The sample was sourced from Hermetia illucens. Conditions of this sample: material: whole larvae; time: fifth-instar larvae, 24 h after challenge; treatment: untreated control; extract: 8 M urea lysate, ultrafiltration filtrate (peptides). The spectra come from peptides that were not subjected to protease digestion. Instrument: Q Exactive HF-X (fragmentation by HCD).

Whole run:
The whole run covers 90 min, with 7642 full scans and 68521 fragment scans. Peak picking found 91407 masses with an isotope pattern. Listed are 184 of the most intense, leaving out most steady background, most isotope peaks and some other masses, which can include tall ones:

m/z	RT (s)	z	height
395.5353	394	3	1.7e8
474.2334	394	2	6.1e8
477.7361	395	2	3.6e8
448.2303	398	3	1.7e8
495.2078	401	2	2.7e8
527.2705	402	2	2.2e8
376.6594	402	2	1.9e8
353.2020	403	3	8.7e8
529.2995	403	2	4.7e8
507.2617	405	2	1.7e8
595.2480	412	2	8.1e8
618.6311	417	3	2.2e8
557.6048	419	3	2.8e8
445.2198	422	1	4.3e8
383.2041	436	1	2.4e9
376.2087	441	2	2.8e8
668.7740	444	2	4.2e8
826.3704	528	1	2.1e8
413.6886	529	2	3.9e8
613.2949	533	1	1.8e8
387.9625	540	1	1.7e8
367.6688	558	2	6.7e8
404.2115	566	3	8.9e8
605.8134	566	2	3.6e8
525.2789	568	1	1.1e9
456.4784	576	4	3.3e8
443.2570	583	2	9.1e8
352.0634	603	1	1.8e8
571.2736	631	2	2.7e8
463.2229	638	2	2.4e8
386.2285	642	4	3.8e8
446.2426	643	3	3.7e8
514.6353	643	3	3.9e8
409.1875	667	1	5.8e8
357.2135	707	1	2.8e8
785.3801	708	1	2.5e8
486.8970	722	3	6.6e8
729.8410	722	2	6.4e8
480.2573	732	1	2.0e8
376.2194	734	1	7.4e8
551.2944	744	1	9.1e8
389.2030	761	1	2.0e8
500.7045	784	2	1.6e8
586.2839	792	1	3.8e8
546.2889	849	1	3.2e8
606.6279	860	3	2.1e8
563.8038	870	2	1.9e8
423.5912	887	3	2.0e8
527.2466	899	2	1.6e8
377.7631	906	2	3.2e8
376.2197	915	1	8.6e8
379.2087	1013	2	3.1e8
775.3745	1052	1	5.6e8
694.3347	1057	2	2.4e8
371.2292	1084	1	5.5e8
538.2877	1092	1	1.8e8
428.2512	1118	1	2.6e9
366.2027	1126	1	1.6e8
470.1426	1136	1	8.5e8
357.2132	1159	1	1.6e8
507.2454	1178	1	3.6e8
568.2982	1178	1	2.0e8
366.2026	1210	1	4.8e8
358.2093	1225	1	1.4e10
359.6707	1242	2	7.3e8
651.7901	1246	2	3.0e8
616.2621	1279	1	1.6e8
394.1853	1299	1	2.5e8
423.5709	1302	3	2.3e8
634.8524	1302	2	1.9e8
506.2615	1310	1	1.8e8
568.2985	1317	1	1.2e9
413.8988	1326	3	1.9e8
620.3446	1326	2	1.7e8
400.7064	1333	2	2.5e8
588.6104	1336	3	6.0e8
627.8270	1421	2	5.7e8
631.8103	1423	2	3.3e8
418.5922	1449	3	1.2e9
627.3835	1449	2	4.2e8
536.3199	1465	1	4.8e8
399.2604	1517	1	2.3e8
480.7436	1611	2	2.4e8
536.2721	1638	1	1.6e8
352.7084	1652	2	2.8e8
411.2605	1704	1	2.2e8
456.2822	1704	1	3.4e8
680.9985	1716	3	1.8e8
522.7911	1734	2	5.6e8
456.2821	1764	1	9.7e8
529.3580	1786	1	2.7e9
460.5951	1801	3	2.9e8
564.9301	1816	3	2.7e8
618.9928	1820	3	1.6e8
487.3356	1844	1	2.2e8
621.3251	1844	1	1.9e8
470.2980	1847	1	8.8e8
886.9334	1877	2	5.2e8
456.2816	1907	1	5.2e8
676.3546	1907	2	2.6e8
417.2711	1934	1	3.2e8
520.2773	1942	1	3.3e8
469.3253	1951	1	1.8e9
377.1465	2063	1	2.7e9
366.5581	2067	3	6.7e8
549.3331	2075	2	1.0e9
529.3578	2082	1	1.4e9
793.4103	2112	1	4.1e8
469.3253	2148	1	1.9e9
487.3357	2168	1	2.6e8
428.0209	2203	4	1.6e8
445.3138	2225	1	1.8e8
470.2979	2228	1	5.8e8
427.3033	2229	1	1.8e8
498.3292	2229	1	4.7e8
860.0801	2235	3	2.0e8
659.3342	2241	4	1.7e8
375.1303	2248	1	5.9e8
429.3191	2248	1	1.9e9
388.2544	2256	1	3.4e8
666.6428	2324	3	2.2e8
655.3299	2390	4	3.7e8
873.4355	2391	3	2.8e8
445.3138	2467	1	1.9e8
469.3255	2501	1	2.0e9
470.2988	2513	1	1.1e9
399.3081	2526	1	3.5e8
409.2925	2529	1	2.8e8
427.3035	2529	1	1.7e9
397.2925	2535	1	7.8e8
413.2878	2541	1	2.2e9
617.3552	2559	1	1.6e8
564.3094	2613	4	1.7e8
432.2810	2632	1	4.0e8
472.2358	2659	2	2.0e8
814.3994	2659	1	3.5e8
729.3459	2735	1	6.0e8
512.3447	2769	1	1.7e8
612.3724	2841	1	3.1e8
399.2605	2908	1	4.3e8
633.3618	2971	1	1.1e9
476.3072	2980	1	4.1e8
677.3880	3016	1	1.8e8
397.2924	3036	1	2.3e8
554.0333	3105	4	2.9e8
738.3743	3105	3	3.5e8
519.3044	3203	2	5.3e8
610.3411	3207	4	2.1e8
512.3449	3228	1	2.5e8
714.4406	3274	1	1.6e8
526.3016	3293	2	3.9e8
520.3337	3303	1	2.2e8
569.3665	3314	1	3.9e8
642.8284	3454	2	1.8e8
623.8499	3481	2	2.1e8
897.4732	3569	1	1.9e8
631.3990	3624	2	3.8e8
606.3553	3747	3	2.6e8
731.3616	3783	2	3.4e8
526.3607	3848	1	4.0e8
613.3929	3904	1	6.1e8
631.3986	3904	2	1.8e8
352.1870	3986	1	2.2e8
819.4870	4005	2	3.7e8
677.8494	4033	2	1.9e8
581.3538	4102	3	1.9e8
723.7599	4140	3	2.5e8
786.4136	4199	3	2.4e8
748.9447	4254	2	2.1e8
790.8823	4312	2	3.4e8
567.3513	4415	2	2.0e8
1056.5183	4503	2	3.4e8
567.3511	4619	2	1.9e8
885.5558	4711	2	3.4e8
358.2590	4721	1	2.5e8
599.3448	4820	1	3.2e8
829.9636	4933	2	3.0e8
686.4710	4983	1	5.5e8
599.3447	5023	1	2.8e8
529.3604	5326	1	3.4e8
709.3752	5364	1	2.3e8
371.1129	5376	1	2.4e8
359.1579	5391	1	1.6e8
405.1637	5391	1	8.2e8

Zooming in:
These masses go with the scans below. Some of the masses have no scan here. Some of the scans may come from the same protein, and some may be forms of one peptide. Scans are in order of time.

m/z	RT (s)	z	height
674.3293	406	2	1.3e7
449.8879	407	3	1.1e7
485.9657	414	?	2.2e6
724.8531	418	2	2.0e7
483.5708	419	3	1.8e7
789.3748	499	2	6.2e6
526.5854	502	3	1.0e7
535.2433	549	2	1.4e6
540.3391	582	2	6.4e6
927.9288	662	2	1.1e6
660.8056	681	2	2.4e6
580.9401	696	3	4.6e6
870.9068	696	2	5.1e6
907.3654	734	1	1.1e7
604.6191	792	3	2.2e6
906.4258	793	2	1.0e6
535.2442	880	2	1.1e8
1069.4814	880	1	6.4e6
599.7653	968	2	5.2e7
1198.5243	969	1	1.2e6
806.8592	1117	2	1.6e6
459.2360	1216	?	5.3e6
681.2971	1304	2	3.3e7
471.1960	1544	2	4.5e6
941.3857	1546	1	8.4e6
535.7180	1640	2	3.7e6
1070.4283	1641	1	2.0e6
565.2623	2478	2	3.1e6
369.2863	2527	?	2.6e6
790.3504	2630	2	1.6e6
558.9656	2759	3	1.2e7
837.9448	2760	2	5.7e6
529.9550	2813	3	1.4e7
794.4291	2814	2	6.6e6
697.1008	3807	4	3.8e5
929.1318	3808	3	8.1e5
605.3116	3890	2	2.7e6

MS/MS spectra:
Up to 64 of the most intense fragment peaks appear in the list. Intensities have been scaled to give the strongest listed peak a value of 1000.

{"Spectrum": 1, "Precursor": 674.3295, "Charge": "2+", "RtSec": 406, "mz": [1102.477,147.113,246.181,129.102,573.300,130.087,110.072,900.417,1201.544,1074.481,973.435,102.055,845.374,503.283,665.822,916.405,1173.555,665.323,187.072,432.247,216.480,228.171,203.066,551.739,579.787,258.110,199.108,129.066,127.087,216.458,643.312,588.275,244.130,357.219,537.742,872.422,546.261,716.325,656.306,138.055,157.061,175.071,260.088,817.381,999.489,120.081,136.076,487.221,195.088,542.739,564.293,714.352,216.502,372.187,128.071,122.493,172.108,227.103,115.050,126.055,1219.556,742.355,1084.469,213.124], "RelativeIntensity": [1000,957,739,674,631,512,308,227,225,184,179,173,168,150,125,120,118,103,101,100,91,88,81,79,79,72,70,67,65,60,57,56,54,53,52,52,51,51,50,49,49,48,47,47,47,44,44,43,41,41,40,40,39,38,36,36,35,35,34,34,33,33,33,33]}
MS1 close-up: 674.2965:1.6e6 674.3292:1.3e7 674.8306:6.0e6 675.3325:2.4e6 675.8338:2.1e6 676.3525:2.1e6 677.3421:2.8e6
Rank 1: SDGTARQEAGEVK
Confidence: very strong
From: Uncharacterized protein (HERILL_LOCUS6156, A0A7R8ULS8)
Fragment assignments: b11 = 1102.477, y1 = 147.113, y2 = 246.181, y1-H2O = 129.102, y11 2+ = 573.300, y1-NH3 = 130.087, b12 = 1201.544, a11 = 1074.481, b10 = 973.435, Imm-E = 102.055, b8 = 845.374, y5 = 503.283, prec-NH3 2+ = 665.822, b9 = 916.405, a12 = 1173.555, prec-H2O 2+ = 665.323, internal-GE = 187.072, y4 = 432.247, y2-H2O = 228.171, b2 = 203.066, b11 2+ = 551.739, internal-QE = 258.110, internal-AG = 129.066, b6 = 588.275, a2 = 175.071, b3 = 260.088, a8 = 817.381, b10 2+ = 487.221, b11-H2O 2+ = 542.739, y11-H2O 2+ = 564.293, y7-NH3 2+ = 372.187, b11-H2O = 1084.469

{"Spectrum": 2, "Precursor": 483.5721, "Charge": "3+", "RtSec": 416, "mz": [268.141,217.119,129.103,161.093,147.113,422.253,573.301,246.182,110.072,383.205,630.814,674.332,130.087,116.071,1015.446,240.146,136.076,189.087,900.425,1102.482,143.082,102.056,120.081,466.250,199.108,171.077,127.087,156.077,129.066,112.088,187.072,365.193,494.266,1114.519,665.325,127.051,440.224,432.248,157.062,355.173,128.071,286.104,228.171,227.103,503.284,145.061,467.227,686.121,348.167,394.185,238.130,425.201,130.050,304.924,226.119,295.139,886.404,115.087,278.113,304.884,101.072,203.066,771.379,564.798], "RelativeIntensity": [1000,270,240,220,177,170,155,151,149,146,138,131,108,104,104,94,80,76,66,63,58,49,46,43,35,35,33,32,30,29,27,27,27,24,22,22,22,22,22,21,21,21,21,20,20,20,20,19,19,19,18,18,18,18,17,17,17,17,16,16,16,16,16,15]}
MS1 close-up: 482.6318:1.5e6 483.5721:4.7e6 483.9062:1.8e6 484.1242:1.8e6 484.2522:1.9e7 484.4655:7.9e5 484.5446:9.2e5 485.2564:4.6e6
Against scan 1, the neutral mass is about 101.05 Da heavier. Shared peaks include that scan's y1, y2, y4, y5 and y11 2+.
Rank 1: TSDGTARQEAGEVK
Confidence: very strong
From: Uncharacterized protein (HERILL_LOCUS6156, A0A7R8ULS8)
Fragment assignments: y1-H2O = 129.103, a2 = 161.093, y1 = 147.113, y11 2+ = 573.301, y2 = 246.182, y12 2+ = 630.814, y13 2+ = 674.332, y1-NH3 = 130.087, b2 = 189.087, Imm-E = 102.056, b2-H2O = 171.077, Imm-R-NH3 = 112.088, y9 2+ = 494.266, y13-H2O 2+ = 665.325, y4 = 432.248, b3-H2O = 286.104, y2-H2O = 228.171, y5 = 503.284, Imm-Q = 101.072

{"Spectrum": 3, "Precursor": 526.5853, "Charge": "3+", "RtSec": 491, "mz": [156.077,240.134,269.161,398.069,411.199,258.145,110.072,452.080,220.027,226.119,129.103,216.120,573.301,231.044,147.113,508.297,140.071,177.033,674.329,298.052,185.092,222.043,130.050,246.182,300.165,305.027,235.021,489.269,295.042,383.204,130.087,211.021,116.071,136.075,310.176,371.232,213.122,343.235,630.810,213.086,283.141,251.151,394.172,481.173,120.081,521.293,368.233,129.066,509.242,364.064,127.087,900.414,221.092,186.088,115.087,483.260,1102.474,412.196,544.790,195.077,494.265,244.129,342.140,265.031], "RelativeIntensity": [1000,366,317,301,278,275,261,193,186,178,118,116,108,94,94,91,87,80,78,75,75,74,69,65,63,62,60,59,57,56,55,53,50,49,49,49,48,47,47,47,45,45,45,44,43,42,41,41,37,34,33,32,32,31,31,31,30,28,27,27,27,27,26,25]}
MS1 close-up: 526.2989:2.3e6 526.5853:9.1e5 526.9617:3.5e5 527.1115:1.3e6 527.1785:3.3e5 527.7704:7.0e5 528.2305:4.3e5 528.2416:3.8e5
Against scan 2, the neutral mass is about 129.04 Da heavier. The peaks in common include that scan's y1, y2, y9 2+, y11 2+, y12 2+ and y13 2+.
Rank 1: ETSDGTARQEAGEVK
Confidence: strong
From: Uncharacterized protein (HERILL_LOCUS6156, A0A7R8ULS8)
Fragment assignments: y1-H2O = 129.103, y11 2+ = 573.301, y1 = 147.113, y13 2+ = 674.329, y2 = 246.182, y1-NH3 = 130.087, y12 2+ = 630.810, b2-H2O = 213.086, y10 2+ = 544.790, y9 2+ = 494.265

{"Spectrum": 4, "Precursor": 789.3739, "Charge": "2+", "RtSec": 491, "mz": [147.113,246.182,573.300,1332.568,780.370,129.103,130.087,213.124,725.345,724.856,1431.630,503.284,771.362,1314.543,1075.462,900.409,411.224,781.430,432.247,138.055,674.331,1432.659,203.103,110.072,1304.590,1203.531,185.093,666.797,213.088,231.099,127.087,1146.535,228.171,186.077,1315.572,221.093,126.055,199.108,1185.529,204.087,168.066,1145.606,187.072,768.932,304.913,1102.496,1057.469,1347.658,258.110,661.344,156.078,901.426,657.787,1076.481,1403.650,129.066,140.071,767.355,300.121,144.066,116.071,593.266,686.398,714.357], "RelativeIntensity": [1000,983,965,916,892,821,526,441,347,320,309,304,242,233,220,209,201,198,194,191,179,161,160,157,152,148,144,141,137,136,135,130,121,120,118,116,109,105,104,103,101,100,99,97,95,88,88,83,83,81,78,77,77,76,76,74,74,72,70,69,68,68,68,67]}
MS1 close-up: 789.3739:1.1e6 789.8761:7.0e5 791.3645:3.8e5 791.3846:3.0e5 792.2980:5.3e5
Same neutral mass as scan 3, at another charge and at about the same time. The peaks in common include scan 3's y1, y2, y11 2+ and y13 2+.
Rank 1: ETSDGTARQEAGEVK
Confidence: very strong
From: Uncharacterized protein (HERILL_LOCUS6156, A0A7R8ULS8)
Fragment assignments: y1 = 147.113, y2 = 246.182, y11 2+ = 573.300, b13 = 1332.568, prec-H2O 2+ = 780.370, y1-H2O = 129.103, y1-NH3 = 130.087, y14 2+ = 724.856, b14 = 1431.630, y5 = 503.284, b13-H2O = 1314.543, b10 = 1075.462, y4 = 432.247, y13 2+ = 674.331, a2 = 203.103, b12 = 1203.531, b13 2+ = 666.797, b2-H2O = 213.088, b2 = 231.099, y2-H2O = 228.171, b12-H2O = 1185.529, y11 = 1145.606, internal-GE = 187.072, b10-H2O = 1057.469, y13 = 1347.658, internal-QE = 258.110, b13-H2O 2+ = 657.787, a14 = 1403.650, internal-AG = 129.066, b3-H2O = 300.121, b12-H2O 2+ = 593.266

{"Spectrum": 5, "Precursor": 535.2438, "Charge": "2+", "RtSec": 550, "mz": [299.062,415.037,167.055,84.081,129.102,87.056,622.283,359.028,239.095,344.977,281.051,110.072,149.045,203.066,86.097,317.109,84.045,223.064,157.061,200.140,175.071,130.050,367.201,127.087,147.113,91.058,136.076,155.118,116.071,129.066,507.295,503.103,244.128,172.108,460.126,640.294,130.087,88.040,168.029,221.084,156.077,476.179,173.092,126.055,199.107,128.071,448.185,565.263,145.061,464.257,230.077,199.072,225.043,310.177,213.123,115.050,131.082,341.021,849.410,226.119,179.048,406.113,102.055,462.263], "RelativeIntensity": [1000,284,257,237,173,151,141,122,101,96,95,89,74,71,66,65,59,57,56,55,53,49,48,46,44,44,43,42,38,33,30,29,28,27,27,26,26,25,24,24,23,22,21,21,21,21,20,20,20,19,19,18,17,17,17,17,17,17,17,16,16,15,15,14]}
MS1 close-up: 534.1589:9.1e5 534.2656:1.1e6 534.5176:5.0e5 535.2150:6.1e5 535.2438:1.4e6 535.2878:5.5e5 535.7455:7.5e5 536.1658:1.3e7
Rank 1: SDNIGTDGYK
Confidence: strong
From: Uncharacterized protein (HERILL_LOCUS6156, A0A7R8ULS8)
Fragment assignments: Imm-K-NH3 = 84.081, y1-H2O = 129.102, Imm-N = 87.056, y6-H2O = 622.283, b2 = 203.066, Imm-L/I = 86.097, b3 = 317.109, a2 = 175.071, y3 = 367.201, y1 = 147.113, Imm-Y = 136.076, y6 = 640.294, y1-NH3 = 130.087, Imm-D = 88.040, y5-H2O = 565.263, y2 = 310.177, y8-H2O = 849.410

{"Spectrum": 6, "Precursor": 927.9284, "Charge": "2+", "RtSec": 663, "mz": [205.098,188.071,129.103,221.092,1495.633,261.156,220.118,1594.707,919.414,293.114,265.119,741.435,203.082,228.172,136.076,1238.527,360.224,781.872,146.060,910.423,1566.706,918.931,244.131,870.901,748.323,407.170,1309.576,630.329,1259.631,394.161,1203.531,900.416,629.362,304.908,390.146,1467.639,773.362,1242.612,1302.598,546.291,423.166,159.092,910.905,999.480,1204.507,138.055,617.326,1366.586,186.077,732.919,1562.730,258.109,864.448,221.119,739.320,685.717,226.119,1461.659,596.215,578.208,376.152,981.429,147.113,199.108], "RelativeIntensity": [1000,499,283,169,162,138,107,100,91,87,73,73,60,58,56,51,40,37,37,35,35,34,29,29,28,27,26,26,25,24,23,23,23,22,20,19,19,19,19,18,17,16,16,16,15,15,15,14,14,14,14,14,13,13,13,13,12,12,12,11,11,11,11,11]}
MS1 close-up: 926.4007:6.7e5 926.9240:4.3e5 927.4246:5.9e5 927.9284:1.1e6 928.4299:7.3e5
Rank 1: YETSDGTARQEAGEVKN
Confidence: very strong
From: Uncharacterized protein (HERILL_LOCUS6156, A0A7R8ULS8)
Fragment assignments: b14 = 1495.633, y2 = 261.156, b15 = 1594.707, prec-NH3 2+ = 919.414, b2 = 293.114, a2 = 265.119, Imm-Y = 136.076, b11 = 1238.527, y3 = 360.224, y15 2+ = 781.872, a15 = 1566.706, prec-H2O 2+ = 918.931, y2-NH3 = 244.131, b14 2+ = 748.323, b12 = 1309.576, y12 2+ = 630.329, y12 = 1259.631, b3 = 394.161, a14 = 1467.639, y15-NH3 2+ = 773.362, y12-NH3 = 1242.612, y5 = 546.291, y6 = 617.326, b13 = 1366.586, y15 = 1562.730, internal-EAG = 258.109, b14-H2O 2+ = 739.320, b5 = 596.215, b5-H2O = 578.208, b3-H2O = 376.152, b9 = 981.429

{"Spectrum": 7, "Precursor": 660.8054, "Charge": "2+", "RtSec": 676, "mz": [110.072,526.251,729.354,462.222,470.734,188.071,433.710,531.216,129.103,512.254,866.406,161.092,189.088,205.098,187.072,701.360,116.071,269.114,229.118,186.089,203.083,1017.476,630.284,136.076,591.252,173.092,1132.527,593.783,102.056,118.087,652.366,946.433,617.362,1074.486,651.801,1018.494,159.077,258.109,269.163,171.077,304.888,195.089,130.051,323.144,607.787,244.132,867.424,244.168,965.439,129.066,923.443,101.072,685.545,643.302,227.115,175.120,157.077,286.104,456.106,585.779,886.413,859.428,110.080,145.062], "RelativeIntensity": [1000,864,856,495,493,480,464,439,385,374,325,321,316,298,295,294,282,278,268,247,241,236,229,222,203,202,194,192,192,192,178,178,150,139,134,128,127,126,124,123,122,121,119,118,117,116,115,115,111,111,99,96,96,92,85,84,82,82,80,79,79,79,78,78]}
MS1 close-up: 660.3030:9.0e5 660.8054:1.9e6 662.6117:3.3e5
Rank 1: TSDGTARQEAGEV
Confidence: very strong
From: Uncharacterized protein (HERILL_LOCUS6156, A0A7R8ULS8)
Fragment assignments: a2 = 161.092, b2 = 189.088, y2-H2O = 229.118, b10 = 1017.476, y11 = 1132.527, Imm-E = 102.056, y1 = 118.087, b9 = 946.433, b11 = 1074.486, prec-H2O 2+ = 651.801, b2-H2O = 171.077, Imm-Q = 101.072, b3-H2O = 286.104, y8 = 859.428

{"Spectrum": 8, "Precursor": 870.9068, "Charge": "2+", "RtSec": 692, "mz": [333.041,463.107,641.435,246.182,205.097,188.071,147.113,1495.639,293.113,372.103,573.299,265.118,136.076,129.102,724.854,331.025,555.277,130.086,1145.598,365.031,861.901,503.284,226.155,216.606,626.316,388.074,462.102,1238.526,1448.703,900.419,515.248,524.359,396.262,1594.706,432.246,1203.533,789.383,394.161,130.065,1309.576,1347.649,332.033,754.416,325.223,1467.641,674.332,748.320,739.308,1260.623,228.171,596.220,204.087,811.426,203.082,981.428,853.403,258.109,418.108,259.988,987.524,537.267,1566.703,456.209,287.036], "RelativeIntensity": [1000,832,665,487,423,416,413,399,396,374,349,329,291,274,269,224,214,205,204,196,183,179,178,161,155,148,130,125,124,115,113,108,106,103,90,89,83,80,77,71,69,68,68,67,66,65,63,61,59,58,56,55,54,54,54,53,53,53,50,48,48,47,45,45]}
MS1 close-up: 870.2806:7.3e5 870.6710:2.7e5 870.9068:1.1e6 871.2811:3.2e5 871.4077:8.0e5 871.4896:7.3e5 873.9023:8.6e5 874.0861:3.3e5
Against scan 6, this peptide measures about 114.04 Da lighter. Recurring here: scan 6's b3, b5, b9, b11, b12, b14, b14 2+ and b15. Moved by the same mass: scan 6's y2 to 147.113 (y1 here), y3 to 246.182 (y2 here), y5 to 432.246 (y4 here), y6 to 503.284 (y5 here), y12 to 1145.598 (y11 here).
Rank 1: YETSDGTARQEAGEVK
Confidence: very strong
From: Uncharacterized protein (HERILL_LOCUS6156, A0A7R8ULS8)
Fragment assignments: y2 = 246.182, y1 = 147.113, b14 = 1495.639, b2 = 293.113, y11 2+ = 573.299, a2 = 265.118, Imm-Y = 136.076, y1-H2O = 129.102, y14 2+ = 724.854, y1-NH3 = 130.086, y11 = 1145.598, prec-H2O 2+ = 861.901, y5 = 503.284, b11 = 1238.526, y14 = 1448.703, b15 = 1594.706, y4 = 432.246, y15 2+ = 789.383, b3 = 394.161, b12 = 1309.576, y13 = 1347.649, a14 = 1467.641, y13 2+ = 674.332, b14 2+ = 748.320, b14-H2O 2+ = 739.308, y12 = 1260.623, y2-H2O = 228.171, b5 = 596.220, b9 = 981.428, internal-QE = 258.109, y9 = 987.524, a15 = 1566.703

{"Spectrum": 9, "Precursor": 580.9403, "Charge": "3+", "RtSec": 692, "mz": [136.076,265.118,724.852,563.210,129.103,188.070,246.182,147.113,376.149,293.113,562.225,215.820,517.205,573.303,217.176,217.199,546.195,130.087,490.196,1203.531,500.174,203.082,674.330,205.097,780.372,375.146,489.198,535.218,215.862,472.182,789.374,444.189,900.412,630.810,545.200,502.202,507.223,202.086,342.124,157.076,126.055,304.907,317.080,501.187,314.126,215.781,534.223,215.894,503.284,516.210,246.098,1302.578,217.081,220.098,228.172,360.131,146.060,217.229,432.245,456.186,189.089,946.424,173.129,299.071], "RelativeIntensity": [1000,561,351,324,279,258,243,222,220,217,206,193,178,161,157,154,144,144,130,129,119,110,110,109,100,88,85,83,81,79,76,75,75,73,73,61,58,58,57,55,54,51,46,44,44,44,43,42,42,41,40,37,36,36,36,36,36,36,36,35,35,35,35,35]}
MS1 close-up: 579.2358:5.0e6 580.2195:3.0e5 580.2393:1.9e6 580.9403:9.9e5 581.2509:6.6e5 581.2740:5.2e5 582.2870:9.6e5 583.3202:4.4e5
Same neutral mass as scan 8, at another charge and at about the same time. Recurring here: scan 8's y1, y2, y4, y5, y11 2+, y13 2+, y14 2+ and y15 2+.
Rank 1: YETSDGTARQEAGEVK
Confidence: very strong
From: Uncharacterized protein (HERILL_LOCUS6156, A0A7R8ULS8)
Fragment assignments: Imm-Y = 136.076, a2 = 265.118, y14 2+ = 724.852, y1-H2O = 129.103, y2 = 246.182, y1 = 147.113, b3-H2O = 376.149, b2 = 293.113, y11 2+ = 573.303, y1-NH3 = 130.087, y13 2+ = 674.330, y15-H2O 2+ = 780.372, y15 2+ = 789.374, y12 2+ = 630.810, y5 = 503.284, y2-H2O = 228.172, y4 = 432.245, internal-TS = 189.089

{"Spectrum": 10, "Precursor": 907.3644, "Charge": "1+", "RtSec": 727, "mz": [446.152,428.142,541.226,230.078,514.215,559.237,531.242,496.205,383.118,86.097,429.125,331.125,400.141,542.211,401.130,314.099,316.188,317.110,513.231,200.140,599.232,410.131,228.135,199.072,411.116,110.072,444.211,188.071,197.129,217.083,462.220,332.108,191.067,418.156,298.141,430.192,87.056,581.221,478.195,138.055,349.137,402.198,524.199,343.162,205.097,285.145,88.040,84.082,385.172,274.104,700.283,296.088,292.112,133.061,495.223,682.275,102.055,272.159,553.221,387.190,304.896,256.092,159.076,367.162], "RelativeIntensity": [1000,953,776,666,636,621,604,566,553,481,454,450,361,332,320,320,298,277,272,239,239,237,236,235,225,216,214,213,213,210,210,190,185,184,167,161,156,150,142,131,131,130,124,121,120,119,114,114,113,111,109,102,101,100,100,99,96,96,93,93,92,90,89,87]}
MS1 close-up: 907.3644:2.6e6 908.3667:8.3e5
Rank 1: ESDNIGTDG
Confidence: very strong
From: Uncharacterized protein (HERILL_LOCUS6156, A0A7R8ULS8)
Fragment assignments: b4 = 446.152, b4-H2O = 428.142, b5-H2O = 541.226, internal-DN = 230.078, b5 = 559.237, a5 = 531.242, Imm-L/I = 86.097, b4-NH3 = 429.125, y4-H2O = 331.125, b5-NH3 = 542.211, internal-SDN = 317.110, internal-NI-CO = 200.140, b6-NH3 = 599.232, internal-NI = 228.135, y5-H2O = 444.211, b2 = 217.083, y5 = 462.220, b3 = 332.108, y2 = 191.067, a4 = 418.156, internal-SDNI = 430.192, Imm-N = 87.056, y4 = 349.137, internal-DNI = 343.162, Imm-D = 88.040, y3-H2O = 274.104, b7-NH3 = 700.283, y3 = 292.112, a1 = 102.055, internal-IGT = 272.159, internal-IGTD = 387.190, internal-GT = 159.076

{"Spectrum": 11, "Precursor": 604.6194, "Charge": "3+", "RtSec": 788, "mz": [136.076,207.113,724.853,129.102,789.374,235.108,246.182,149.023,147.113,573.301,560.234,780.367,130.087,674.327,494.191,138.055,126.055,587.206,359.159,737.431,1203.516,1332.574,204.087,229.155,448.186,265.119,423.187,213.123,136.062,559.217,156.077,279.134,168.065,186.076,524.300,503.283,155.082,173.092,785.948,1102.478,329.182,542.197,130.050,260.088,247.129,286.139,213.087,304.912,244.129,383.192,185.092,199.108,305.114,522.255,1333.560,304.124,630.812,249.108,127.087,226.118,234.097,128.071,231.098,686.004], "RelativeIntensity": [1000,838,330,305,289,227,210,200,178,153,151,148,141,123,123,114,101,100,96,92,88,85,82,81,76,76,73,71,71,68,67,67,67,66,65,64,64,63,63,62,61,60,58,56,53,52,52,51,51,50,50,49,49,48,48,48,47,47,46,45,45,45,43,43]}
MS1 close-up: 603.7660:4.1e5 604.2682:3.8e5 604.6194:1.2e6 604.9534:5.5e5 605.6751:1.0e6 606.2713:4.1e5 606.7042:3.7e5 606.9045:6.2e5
Compared with scan 9, the neutral mass is about 71.04 Da heavier. Recurring here: that scan's y1, y2, y5, y11 2+, y12 2+, y13 2+, y14 2+ and y15 2+.
Rank 1: AYETSDGTARQEAGEVK
Confidence: very strong
From: Uncharacterized protein (HERILL_LOCUS6156, A0A7R8ULS8)
Fragment assignments: Imm-Y = 136.076, a2 = 207.113, y14 2+ = 724.853, y1-H2O = 129.102, y15 2+ = 789.374, b2 = 235.108, y2 = 246.182, y1 = 147.113, y11 2+ = 573.301, y15-H2O 2+ = 780.367, y1-NH3 = 130.087, y13 2+ = 674.327, y2-NH3 = 229.155, y5 = 503.283, internal-TA-H2O = 155.082, internal-TA = 173.092, internal-SDG = 260.088, internal-GEV = 286.139, internal-ET-H2O = 213.087, y12 2+ = 630.812, internal-ET = 231.098

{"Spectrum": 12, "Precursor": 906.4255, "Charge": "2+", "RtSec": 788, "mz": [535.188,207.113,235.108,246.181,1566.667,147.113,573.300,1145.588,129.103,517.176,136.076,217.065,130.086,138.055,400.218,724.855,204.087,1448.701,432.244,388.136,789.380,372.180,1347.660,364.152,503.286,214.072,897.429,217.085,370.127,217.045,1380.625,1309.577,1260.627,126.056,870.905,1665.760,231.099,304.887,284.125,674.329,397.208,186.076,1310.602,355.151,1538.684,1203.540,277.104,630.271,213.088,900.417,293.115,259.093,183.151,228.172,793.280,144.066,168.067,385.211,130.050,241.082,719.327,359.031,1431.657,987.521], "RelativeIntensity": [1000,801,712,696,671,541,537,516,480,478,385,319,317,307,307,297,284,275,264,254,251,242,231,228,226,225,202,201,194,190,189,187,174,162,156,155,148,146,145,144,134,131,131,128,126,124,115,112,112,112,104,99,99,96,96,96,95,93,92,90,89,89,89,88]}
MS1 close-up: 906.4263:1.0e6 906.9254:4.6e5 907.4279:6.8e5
The same neutral mass as scan 11, in a different charge state and at about the same time. The peaks in common include that scan's b2, y1, y2, y5, y11 2+, y13 2+, y14 2+ and y15 2+.
Rank 1: AYETSDGTARQEAGEVK
Confidence: very strong
From: Uncharacterized protein (HERILL_LOCUS6156, A0A7R8ULS8)
Fragment assignments: a2 = 207.113, b2 = 235.108, y2 = 246.181, b15 = 1566.667, y1 = 147.113, y11 2+ = 573.300, y11 = 1145.588, y1-H2O = 129.103, Imm-Y = 136.076, y1-NH3 = 130.086, y14 2+ = 724.855, y14 = 1448.701, y4 = 432.244, y15 2+ = 789.380, y13 = 1347.660, b3 = 364.152, y5 = 503.286, prec-H2O 2+ = 897.429, b13 = 1380.625, b12 = 1309.577, y12 = 1260.627, y16 2+ = 870.905, b16 = 1665.760, internal-ET = 231.099, y13 2+ = 674.329, a15 = 1538.684, internal-ET-H2O = 213.088, internal-YE = 293.115, y2-H2O = 228.172, b14 2+ = 719.327, y14-NH3 = 1431.657, y9 = 987.521

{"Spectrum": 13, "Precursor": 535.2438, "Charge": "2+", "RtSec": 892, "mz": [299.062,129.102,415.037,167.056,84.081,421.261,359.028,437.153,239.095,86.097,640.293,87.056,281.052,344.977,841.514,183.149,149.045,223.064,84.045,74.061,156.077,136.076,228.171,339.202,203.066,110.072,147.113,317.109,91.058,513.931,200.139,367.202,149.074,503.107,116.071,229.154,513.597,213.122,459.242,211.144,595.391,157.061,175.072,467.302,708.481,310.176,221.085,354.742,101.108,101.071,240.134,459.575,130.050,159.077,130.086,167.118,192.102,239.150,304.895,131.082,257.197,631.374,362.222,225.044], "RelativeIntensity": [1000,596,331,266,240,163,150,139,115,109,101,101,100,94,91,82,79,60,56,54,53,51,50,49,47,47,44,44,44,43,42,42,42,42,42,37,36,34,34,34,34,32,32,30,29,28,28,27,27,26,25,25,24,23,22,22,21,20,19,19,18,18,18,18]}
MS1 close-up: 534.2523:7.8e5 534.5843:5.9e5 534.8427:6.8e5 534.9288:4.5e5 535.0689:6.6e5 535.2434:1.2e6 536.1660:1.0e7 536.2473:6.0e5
Same precursor as scan 5, but 6 min later. Recurring here: that scan's b2, b3, y1, y2 and y6.
Rank 1: SDNIGTDGYK
Confidence: strong
From: Uncharacterized protein (HERILL_LOCUS6156, A0A7R8ULS8)
Fragment assignments: y1-H2O = 129.102, Imm-K-NH3 = 84.081, Imm-L/I = 86.097, y6 = 640.293, Imm-N = 87.056, Imm-T = 74.061, Imm-Y = 136.076, b2 = 203.066, y1 = 147.113, b3 = 317.109, a2 = 175.072, y2 = 310.176, Imm-K = 101.108, y1-NH3 = 130.086

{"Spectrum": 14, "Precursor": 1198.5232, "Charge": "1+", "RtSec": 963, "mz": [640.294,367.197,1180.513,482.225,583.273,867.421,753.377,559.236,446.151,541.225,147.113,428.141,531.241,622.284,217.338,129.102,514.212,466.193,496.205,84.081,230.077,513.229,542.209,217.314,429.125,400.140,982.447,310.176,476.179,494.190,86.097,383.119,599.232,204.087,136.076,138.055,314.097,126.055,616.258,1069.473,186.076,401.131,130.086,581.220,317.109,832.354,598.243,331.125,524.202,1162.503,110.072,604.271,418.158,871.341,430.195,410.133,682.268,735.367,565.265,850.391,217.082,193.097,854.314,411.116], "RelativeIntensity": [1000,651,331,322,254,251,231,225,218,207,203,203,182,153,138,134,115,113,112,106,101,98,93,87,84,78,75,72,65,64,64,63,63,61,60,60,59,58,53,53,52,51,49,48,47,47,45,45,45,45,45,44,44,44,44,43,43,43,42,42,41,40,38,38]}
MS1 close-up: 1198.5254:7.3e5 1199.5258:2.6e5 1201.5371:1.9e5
Relative to scan 5, this peptide measures about 129.04 Da heavier. The peaks in common include that scan's y1, y2, y3 and y6. Moved by the same mass: that scan's b3 to 446.151 (b4 here).
Rank 1: ESDNIGTDGYK
Confidence: very strong
From: Uncharacterized protein (HERILL_LOCUS6156, A0A7R8ULS8)
Fragment assignments: y6 = 640.294, y3 = 367.197, prec-H2O = 1180.513, y4 = 482.225, y5 = 583.273, y8 = 867.421, y7 = 753.377, b5 = 559.236, b4 = 446.151, b5-H2O = 541.225, y1 = 147.113, a5 = 531.241, y6-H2O = 622.284, y1-H2O = 129.102, Imm-K-NH3 = 84.081, internal-DN = 230.077, b5-NH3 = 542.209, y9 = 982.447, y2 = 310.176, Imm-L/I = 86.097, b6-NH3 = 599.232, Imm-Y = 136.076, b6 = 616.258, y10 = 1069.473, internal-SDN = 317.109, b6-H2O = 598.243, internal-GTDG = 331.125, a4 = 418.158, b9-H2O = 871.341, internal-SDNI = 430.195, y7-H2O = 735.367, y5-H2O = 565.265, y8-NH3 = 850.391, b2 = 217.082

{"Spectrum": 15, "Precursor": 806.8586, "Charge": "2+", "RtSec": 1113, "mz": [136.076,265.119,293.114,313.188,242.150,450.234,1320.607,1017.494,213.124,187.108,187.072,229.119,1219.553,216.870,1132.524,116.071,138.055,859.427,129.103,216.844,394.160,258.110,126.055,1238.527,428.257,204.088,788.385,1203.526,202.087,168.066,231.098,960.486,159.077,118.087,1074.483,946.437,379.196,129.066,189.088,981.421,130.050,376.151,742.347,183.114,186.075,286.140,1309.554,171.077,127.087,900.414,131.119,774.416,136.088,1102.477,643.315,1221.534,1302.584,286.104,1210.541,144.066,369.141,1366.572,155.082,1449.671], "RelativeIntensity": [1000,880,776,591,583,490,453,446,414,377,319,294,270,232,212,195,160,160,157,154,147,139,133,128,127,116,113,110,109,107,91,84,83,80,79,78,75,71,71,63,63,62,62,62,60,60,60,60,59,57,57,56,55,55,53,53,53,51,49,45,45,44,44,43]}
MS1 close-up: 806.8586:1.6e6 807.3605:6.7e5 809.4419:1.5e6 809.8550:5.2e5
Compared with scan 8, the neutral mass is about 128.10 Da lighter. Recurring here: that scan's b2, b3, b9, b11 and b12. Shifted by that mass: scan 8's y2 to 118.087 (y1 here), y9 to 859.427 (y8 here), y11 to 1017.494 (y10 here), y12 to 1132.524 (y11 here), y13 to 1219.553 (y12 here).
Rank 1: YETSDGTARQEAGEV
Confidence: very strong
From: Uncharacterized protein (HERILL_LOCUS6156, A0A7R8ULS8)
Fragment assignments: Imm-Y = 136.076, a2 = 265.119, b2 = 293.114, y13 = 1320.607, y10 = 1017.494, internal-GE = 187.072, y2-H2O = 229.119, y12 = 1219.553, y11 = 1132.524, y8 = 859.427, b3 = 394.160, internal-QE = 258.110, b11 = 1238.527, y7 = 788.385, internal-ET = 231.098, y9 = 960.486, internal-GT = 159.077, y1 = 118.087, internal-AG = 129.066, internal-TS = 189.088, b9 = 981.421, b3-H2O = 376.151, y3-H2O = 286.140, b12 = 1309.554, internal-TS-H2O = 171.077, y13-H2O = 1302.584, b13 = 1366.572, y14 = 1449.671

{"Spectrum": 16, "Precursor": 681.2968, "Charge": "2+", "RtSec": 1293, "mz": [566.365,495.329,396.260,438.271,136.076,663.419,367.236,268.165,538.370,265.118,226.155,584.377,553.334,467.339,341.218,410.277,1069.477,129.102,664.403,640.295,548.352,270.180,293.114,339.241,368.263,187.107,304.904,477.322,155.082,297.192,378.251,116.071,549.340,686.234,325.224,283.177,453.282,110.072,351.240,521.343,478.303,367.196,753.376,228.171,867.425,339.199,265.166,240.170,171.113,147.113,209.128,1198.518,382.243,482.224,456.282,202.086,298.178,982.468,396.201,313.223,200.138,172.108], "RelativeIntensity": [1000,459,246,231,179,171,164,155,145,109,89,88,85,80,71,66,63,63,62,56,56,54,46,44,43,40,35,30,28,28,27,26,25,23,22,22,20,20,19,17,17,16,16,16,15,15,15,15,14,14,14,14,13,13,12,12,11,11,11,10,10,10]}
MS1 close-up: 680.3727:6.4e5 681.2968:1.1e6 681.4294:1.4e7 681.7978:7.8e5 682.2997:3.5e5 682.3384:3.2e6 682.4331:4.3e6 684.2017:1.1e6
Relative to scan 14, this peptide measures about 163.06 Da heavier. Recurring here: scan 14's y1, y3, y4, y6, y7, y8 and y10.
Rank 1: YESDNIGTDGYK
Confidence: strong
From: Uncharacterized protein (HERILL_LOCUS6156, A0A7R8ULS8)
Fragment assignments: Imm-Y = 136.076, a2 = 265.118, y10 = 1069.477, y1-H2O = 129.102, y6 = 640.295, b2 = 293.114, y3 = 367.196, y7 = 753.376, y8 = 867.425, y1 = 147.113, y11 = 1198.518, y4 = 482.224

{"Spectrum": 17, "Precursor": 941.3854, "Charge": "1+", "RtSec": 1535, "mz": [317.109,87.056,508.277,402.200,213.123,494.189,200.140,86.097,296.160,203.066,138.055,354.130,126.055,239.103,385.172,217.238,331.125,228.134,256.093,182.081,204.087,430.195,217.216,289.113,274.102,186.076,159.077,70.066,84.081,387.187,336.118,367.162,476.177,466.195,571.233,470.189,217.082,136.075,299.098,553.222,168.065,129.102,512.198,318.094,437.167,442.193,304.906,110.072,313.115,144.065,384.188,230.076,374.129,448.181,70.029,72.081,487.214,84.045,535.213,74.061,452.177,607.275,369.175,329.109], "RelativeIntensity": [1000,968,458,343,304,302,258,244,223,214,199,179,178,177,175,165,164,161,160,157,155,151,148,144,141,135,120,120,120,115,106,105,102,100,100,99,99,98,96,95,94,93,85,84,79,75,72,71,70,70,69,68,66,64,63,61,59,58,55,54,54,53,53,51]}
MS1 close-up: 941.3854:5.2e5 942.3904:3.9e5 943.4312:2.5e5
Against scan 5, this peptide measures about 128.09 Da lighter. Recurring here: scan 5's b2 and b3. Moved by the same mass: that scan's y2 to 182.081 (y1 here), y3 to 239.103 (y2 here), y6 to 512.198 (y5 here).
Rank 1: SDNIGTDGY
Confidence: very strong
From: Uncharacterized protein (HERILL_LOCUS6156, A0A7R8ULS8)
Fragment assignments: b3 = 317.109, Imm-N = 87.056, a4 = 402.200, y5-H2O = 494.189, Imm-L/I = 86.097, b2 = 203.066, y3 = 354.130, y2 = 239.103, internal-GTDG = 331.125, internal-GTD-H2O = 256.093, y1 = 182.081, b4 = 430.195, a3 = 289.113, internal-GTD = 274.102, internal-IGTD = 387.187, y3-H2O = 336.118, b6-NH3 = 571.233, b5-NH3 = 470.189, Imm-Y = 136.075, y5 = 512.198, y4-H2O = 437.167, b5 = 487.214, Imm-T = 74.061, y6-H2O = 607.275

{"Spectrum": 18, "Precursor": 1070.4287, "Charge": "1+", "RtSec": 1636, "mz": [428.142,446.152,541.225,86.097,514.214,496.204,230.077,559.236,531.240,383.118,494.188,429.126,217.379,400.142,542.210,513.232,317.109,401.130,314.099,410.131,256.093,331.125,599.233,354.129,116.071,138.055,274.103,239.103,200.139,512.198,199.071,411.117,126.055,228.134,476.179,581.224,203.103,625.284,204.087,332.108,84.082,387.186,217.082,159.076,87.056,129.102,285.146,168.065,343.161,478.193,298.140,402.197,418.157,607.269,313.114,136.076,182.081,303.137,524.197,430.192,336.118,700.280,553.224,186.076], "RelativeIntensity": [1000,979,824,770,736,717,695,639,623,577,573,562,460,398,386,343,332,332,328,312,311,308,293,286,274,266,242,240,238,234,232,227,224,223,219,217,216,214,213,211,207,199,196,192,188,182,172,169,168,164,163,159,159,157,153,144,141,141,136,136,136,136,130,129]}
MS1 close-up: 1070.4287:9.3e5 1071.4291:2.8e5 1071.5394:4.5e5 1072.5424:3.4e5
Compared with scan 14, this peptide measures about 128.09 Da lighter. The peaks in common include that scan's b2, b4 and b5. Shifted by that mass: that scan's y2 to 182.081 (y1 here), y3 to 239.103 (y2 here), y4 to 354.129 (y3 here), y6 to 512.198 (y5 here), y7 to 625.284 (y6 here).
Rank 1: ESDNIGTDGY
Confidence: very strong
From: Uncharacterized protein (HERILL_LOCUS6156, A0A7R8ULS8)
Fragment assignments: b4 = 446.152, b5-H2O = 541.225, Imm-L/I = 86.097, b5 = 559.236, a5 = 531.240, y5-H2O = 494.188, b5-NH3 = 542.210, internal-SDN = 317.109, internal-GTD-H2O = 256.093, internal-GTDG = 331.125, b6-NH3 = 599.233, y3 = 354.129, internal-GTD = 274.103, y2 = 239.103, y5 = 512.198, y6 = 625.284, b3 = 332.108, internal-IGTD = 387.186, b2 = 217.082, Imm-N = 87.056, internal-DNI = 343.161, a4 = 418.157, y6-H2O = 607.269, Imm-Y = 136.076, y1 = 182.081, internal-SDNI = 430.192, y3-H2O = 336.118, b7-NH3 = 700.280

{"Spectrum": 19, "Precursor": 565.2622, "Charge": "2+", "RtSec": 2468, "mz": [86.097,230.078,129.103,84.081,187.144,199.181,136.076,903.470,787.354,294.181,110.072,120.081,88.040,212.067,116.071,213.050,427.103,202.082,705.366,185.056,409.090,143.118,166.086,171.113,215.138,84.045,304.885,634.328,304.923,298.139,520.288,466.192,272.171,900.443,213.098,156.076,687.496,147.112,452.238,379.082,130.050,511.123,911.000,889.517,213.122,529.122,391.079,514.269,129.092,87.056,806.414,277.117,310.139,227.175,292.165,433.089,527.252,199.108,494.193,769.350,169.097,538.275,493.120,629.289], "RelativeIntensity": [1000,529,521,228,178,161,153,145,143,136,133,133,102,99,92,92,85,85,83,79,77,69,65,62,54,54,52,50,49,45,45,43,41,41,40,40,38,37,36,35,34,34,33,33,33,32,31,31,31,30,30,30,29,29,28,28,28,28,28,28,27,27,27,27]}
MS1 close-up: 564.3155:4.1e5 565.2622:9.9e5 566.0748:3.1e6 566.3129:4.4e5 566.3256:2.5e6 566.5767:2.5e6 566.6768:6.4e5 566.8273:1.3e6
Rank 1: DNIGTDGYKF
Confidence: strong
From: Uncharacterized protein (HERILL_LOCUS6156, A0A7R8ULS8)
Fragment assignments: Imm-L/I = 86.097, b2 = 230.078, Imm-K-NH3 = 84.081, Imm-Y = 136.076, y7 = 787.354, y2 = 294.181, Imm-F = 120.081, a1 = 88.040, b2-H2O = 212.067, b2-NH3 = 213.050, a2 = 202.082, internal-IG-CO = 143.118, y1 = 166.086, internal-IG = 171.113, y8 = 900.443, y4 = 514.269, Imm-N = 87.056, internal-YK = 292.165, y7-H2O = 769.350, y5 = 629.289

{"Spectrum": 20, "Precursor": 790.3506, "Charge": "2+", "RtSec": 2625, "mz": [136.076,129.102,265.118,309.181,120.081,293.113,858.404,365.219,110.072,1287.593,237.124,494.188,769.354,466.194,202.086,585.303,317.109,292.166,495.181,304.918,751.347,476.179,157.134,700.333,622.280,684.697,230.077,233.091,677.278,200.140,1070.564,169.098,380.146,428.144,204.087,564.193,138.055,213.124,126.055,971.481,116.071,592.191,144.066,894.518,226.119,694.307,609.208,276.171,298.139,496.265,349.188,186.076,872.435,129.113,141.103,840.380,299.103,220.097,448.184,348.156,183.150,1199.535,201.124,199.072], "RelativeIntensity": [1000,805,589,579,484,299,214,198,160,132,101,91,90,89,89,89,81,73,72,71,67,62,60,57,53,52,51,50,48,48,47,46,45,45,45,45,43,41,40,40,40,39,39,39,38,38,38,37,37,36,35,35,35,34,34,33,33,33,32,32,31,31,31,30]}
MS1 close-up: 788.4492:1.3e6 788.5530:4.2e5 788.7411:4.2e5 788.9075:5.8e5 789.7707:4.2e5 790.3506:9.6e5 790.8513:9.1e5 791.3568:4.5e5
Against scan 16, the neutral mass is about 218.11 Da heavier. Recurring here: that scan's b2. Moved by the same mass: scan 16's y1 to 365.219 (y3 here), y3 to 585.303 (y5 here), y4 to 700.333 (y6 here), y6 to 858.404 (y8 here), y7 to 971.481 (y9 here).
Rank 1: YESDNIGTDGYKFA
Confidence: very strong
From: Uncharacterized protein (HERILL_LOCUS6156, A0A7R8ULS8)
Fragment assignments: Imm-Y = 136.076, a2 = 265.118, Imm-F = 120.081, b2 = 293.113, y8 = 858.404, y3 = 365.219, y12 = 1287.593, y2 = 237.124, y5 = 585.303, internal-SDN = 317.109, internal-YK = 292.166, b4 = 495.181, y6 = 700.333, internal-DN = 230.077, b3 = 380.146, y9 = 971.481, b5-NH3 = 592.191, b5 = 609.208, internal-KF = 276.171, internal-GYK = 349.188, y8-H2O = 840.380

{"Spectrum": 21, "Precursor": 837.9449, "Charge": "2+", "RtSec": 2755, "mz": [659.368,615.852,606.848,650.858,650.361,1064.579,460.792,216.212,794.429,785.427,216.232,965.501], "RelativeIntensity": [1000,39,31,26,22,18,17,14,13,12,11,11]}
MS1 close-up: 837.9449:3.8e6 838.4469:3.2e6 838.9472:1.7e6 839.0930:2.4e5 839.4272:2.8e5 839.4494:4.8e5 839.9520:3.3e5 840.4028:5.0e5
Rank 1: LEDPRVAQIVRYES
Confidence: strong
From: Uncharacterized protein (HERILL_LOCUS6156, A0A7R8ULS8)
Fragment assignments: y11 2+ = 659.368, y11-NH3 2+ = 650.858, y11-H2O 2+ = 650.361, y9 = 1064.579, b13 2+ = 785.427, y8 = 965.501

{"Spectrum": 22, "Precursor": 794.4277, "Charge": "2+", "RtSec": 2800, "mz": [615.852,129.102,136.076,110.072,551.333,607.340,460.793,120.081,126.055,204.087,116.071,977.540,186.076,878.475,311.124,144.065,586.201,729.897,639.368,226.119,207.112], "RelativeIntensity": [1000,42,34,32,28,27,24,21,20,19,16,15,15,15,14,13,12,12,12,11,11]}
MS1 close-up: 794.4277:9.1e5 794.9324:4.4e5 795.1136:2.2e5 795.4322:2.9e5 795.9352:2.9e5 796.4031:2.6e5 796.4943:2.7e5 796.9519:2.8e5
Relative to scan 21, this peptide measures about 87.03 Da lighter. Shifted by that mass, divided by the ion's charge: that scan's y8 to 878.475 (y7 here), y9 to 977.540 (y8 here), y11 2+ to 615.852 (y10 2+ here).
Rank 1: LEDPRVAQIVRYE
Confidence: strong
From: Uncharacterized protein (HERILL_LOCUS6156, A0A7R8ULS8)
Fragment assignments: y10 2+ = 615.852, Imm-Y = 136.076, y10-NH3 2+ = 607.340, y8 = 977.540, y7 = 878.475, y2 = 311.124, b11 2+ = 639.368

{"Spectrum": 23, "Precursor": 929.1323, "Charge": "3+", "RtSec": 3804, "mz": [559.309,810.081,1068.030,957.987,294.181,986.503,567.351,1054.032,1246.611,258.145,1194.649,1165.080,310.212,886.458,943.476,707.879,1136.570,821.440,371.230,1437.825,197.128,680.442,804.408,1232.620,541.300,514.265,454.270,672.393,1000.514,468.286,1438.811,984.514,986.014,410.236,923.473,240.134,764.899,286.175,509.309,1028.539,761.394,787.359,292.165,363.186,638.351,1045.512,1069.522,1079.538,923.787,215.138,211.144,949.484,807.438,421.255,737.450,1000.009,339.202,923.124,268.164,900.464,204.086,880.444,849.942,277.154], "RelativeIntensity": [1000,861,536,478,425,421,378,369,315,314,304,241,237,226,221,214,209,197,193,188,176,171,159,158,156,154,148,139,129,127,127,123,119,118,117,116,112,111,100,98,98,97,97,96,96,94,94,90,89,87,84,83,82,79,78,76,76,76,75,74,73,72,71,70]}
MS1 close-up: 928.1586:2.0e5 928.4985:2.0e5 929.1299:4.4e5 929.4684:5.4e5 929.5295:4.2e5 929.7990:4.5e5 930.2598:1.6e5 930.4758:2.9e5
Compared with scan 19, the neutral mass is about 1655.87 Da heavier. Shared peaks include that scan's y2, y4 and y7.
Rank 1: LEDPRVAQIVRYESDNIGTDGYKF
Confidence: strong
From: Uncharacterized protein (HERILL_LOCUS6156, A0A7R8ULS8)
Fragment assignments: y21 3+ = 810.081, y2 = 294.181, b22 2+ = 1246.611, b21 2+ = 1165.080, b15 2+ = 886.458, b16 2+ = 943.476, b20 2+ = 1136.570, y4 = 514.265, b17 2+ isotope = 1000.514, prec-NH3 3+ = 923.473, b18 2+ = 1028.539, y7 = 787.359, y19-NH3 2+ = 1079.538, a2 = 215.138, b17 2+ = 1000.009, prec-H2O 3+ = 923.124, y2-NH3 = 277.154

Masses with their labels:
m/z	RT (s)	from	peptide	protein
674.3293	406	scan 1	SDGTARQEAGEVK	Uncharacterized protein (A0A7R8ULS8)
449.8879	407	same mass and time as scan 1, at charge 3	SDGTARQEAGEVK	Uncharacterized protein (A0A7R8ULS8)
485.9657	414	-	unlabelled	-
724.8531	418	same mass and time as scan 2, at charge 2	TSDGTARQEAGEVK	Uncharacterized protein (A0A7R8ULS8)
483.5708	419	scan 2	TSDGTARQEAGEVK	Uncharacterized protein (A0A7R8ULS8)
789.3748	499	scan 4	ETSDGTARQEAGEVK	Uncharacterized protein (A0A7R8ULS8)
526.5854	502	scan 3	ETSDGTARQEAGEVK	Uncharacterized protein (A0A7R8ULS8)
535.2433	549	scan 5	SDNIGTDGYK	Uncharacterized protein (A0A7R8ULS8)
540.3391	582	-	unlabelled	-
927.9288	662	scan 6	YETSDGTARQEAGEVKN	Uncharacterized protein (A0A7R8ULS8)
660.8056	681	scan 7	TSDGTARQEAGEV	Uncharacterized protein (A0A7R8ULS8)
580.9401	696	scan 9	YETSDGTARQEAGEVK	Uncharacterized protein (A0A7R8ULS8)
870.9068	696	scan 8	YETSDGTARQEAGEVK	Uncharacterized protein (A0A7R8ULS8)
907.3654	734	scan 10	ESDNIGTDG	Uncharacterized protein (A0A7R8ULS8)
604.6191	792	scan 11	AYETSDGTARQEAGEVK	Uncharacterized protein (A0A7R8ULS8)
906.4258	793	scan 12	AYETSDGTARQEAGEVK	Uncharacterized protein (A0A7R8ULS8)
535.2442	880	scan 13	SDNIGTDGYK	Uncharacterized protein (A0A7R8ULS8)
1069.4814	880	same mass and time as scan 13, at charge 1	SDNIGTDGYK	Uncharacterized protein (A0A7R8ULS8)
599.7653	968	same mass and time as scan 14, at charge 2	ESDNIGTDGYK	Uncharacterized protein (A0A7R8ULS8)
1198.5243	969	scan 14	ESDNIGTDGYK	Uncharacterized protein (A0A7R8ULS8)
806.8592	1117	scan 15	YETSDGTARQEAGEV	Uncharacterized protein (A0A7R8ULS8)
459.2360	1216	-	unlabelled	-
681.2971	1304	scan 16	YESDNIGTDGYK	Uncharacterized protein (A0A7R8ULS8)
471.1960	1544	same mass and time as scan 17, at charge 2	SDNIGTDGY	Uncharacterized protein (A0A7R8ULS8)
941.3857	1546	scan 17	SDNIGTDGY	Uncharacterized protein (A0A7R8ULS8)
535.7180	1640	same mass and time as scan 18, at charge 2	ESDNIGTDGY	Uncharacterized protein (A0A7R8ULS8)
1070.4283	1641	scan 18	ESDNIGTDGY	Uncharacterized protein (A0A7R8ULS8)
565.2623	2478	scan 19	DNIGTDGYKF	Uncharacterized protein (A0A7R8ULS8)
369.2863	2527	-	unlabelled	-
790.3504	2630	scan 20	YESDNIGTDGYKFA	Uncharacterized protein (A0A7R8ULS8)
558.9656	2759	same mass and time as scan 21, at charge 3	LEDPRVAQIVRYES	Uncharacterized protein (A0A7R8ULS8)
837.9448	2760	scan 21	LEDPRVAQIVRYES	Uncharacterized protein (A0A7R8ULS8)
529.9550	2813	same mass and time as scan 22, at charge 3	LEDPRVAQIVRYE	Uncharacterized protein (A0A7R8ULS8)
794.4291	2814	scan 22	LEDPRVAQIVRYE	Uncharacterized protein (A0A7R8ULS8)
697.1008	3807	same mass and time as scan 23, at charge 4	LEDPRVAQIVRYESDNIGTDGYKF	Uncharacterized protein (A0A7R8ULS8)
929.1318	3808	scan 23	LEDPRVAQIVRYESDNIGTDGYKF	Uncharacterized protein (A0A7R8ULS8)
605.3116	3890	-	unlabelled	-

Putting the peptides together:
- Scans 1, 2, 3, 4, 5, 6, 7, 8, 9, 10, 11, 12, 13, 14, 15, 16, 17, 18, 19, 20, 21, 22 and 23: 19 peptides of Uncharacterized protein (HERILL_LOCUS6156, A0A7R8ULS8). These scans cover residues 19-60 of its 105 residues.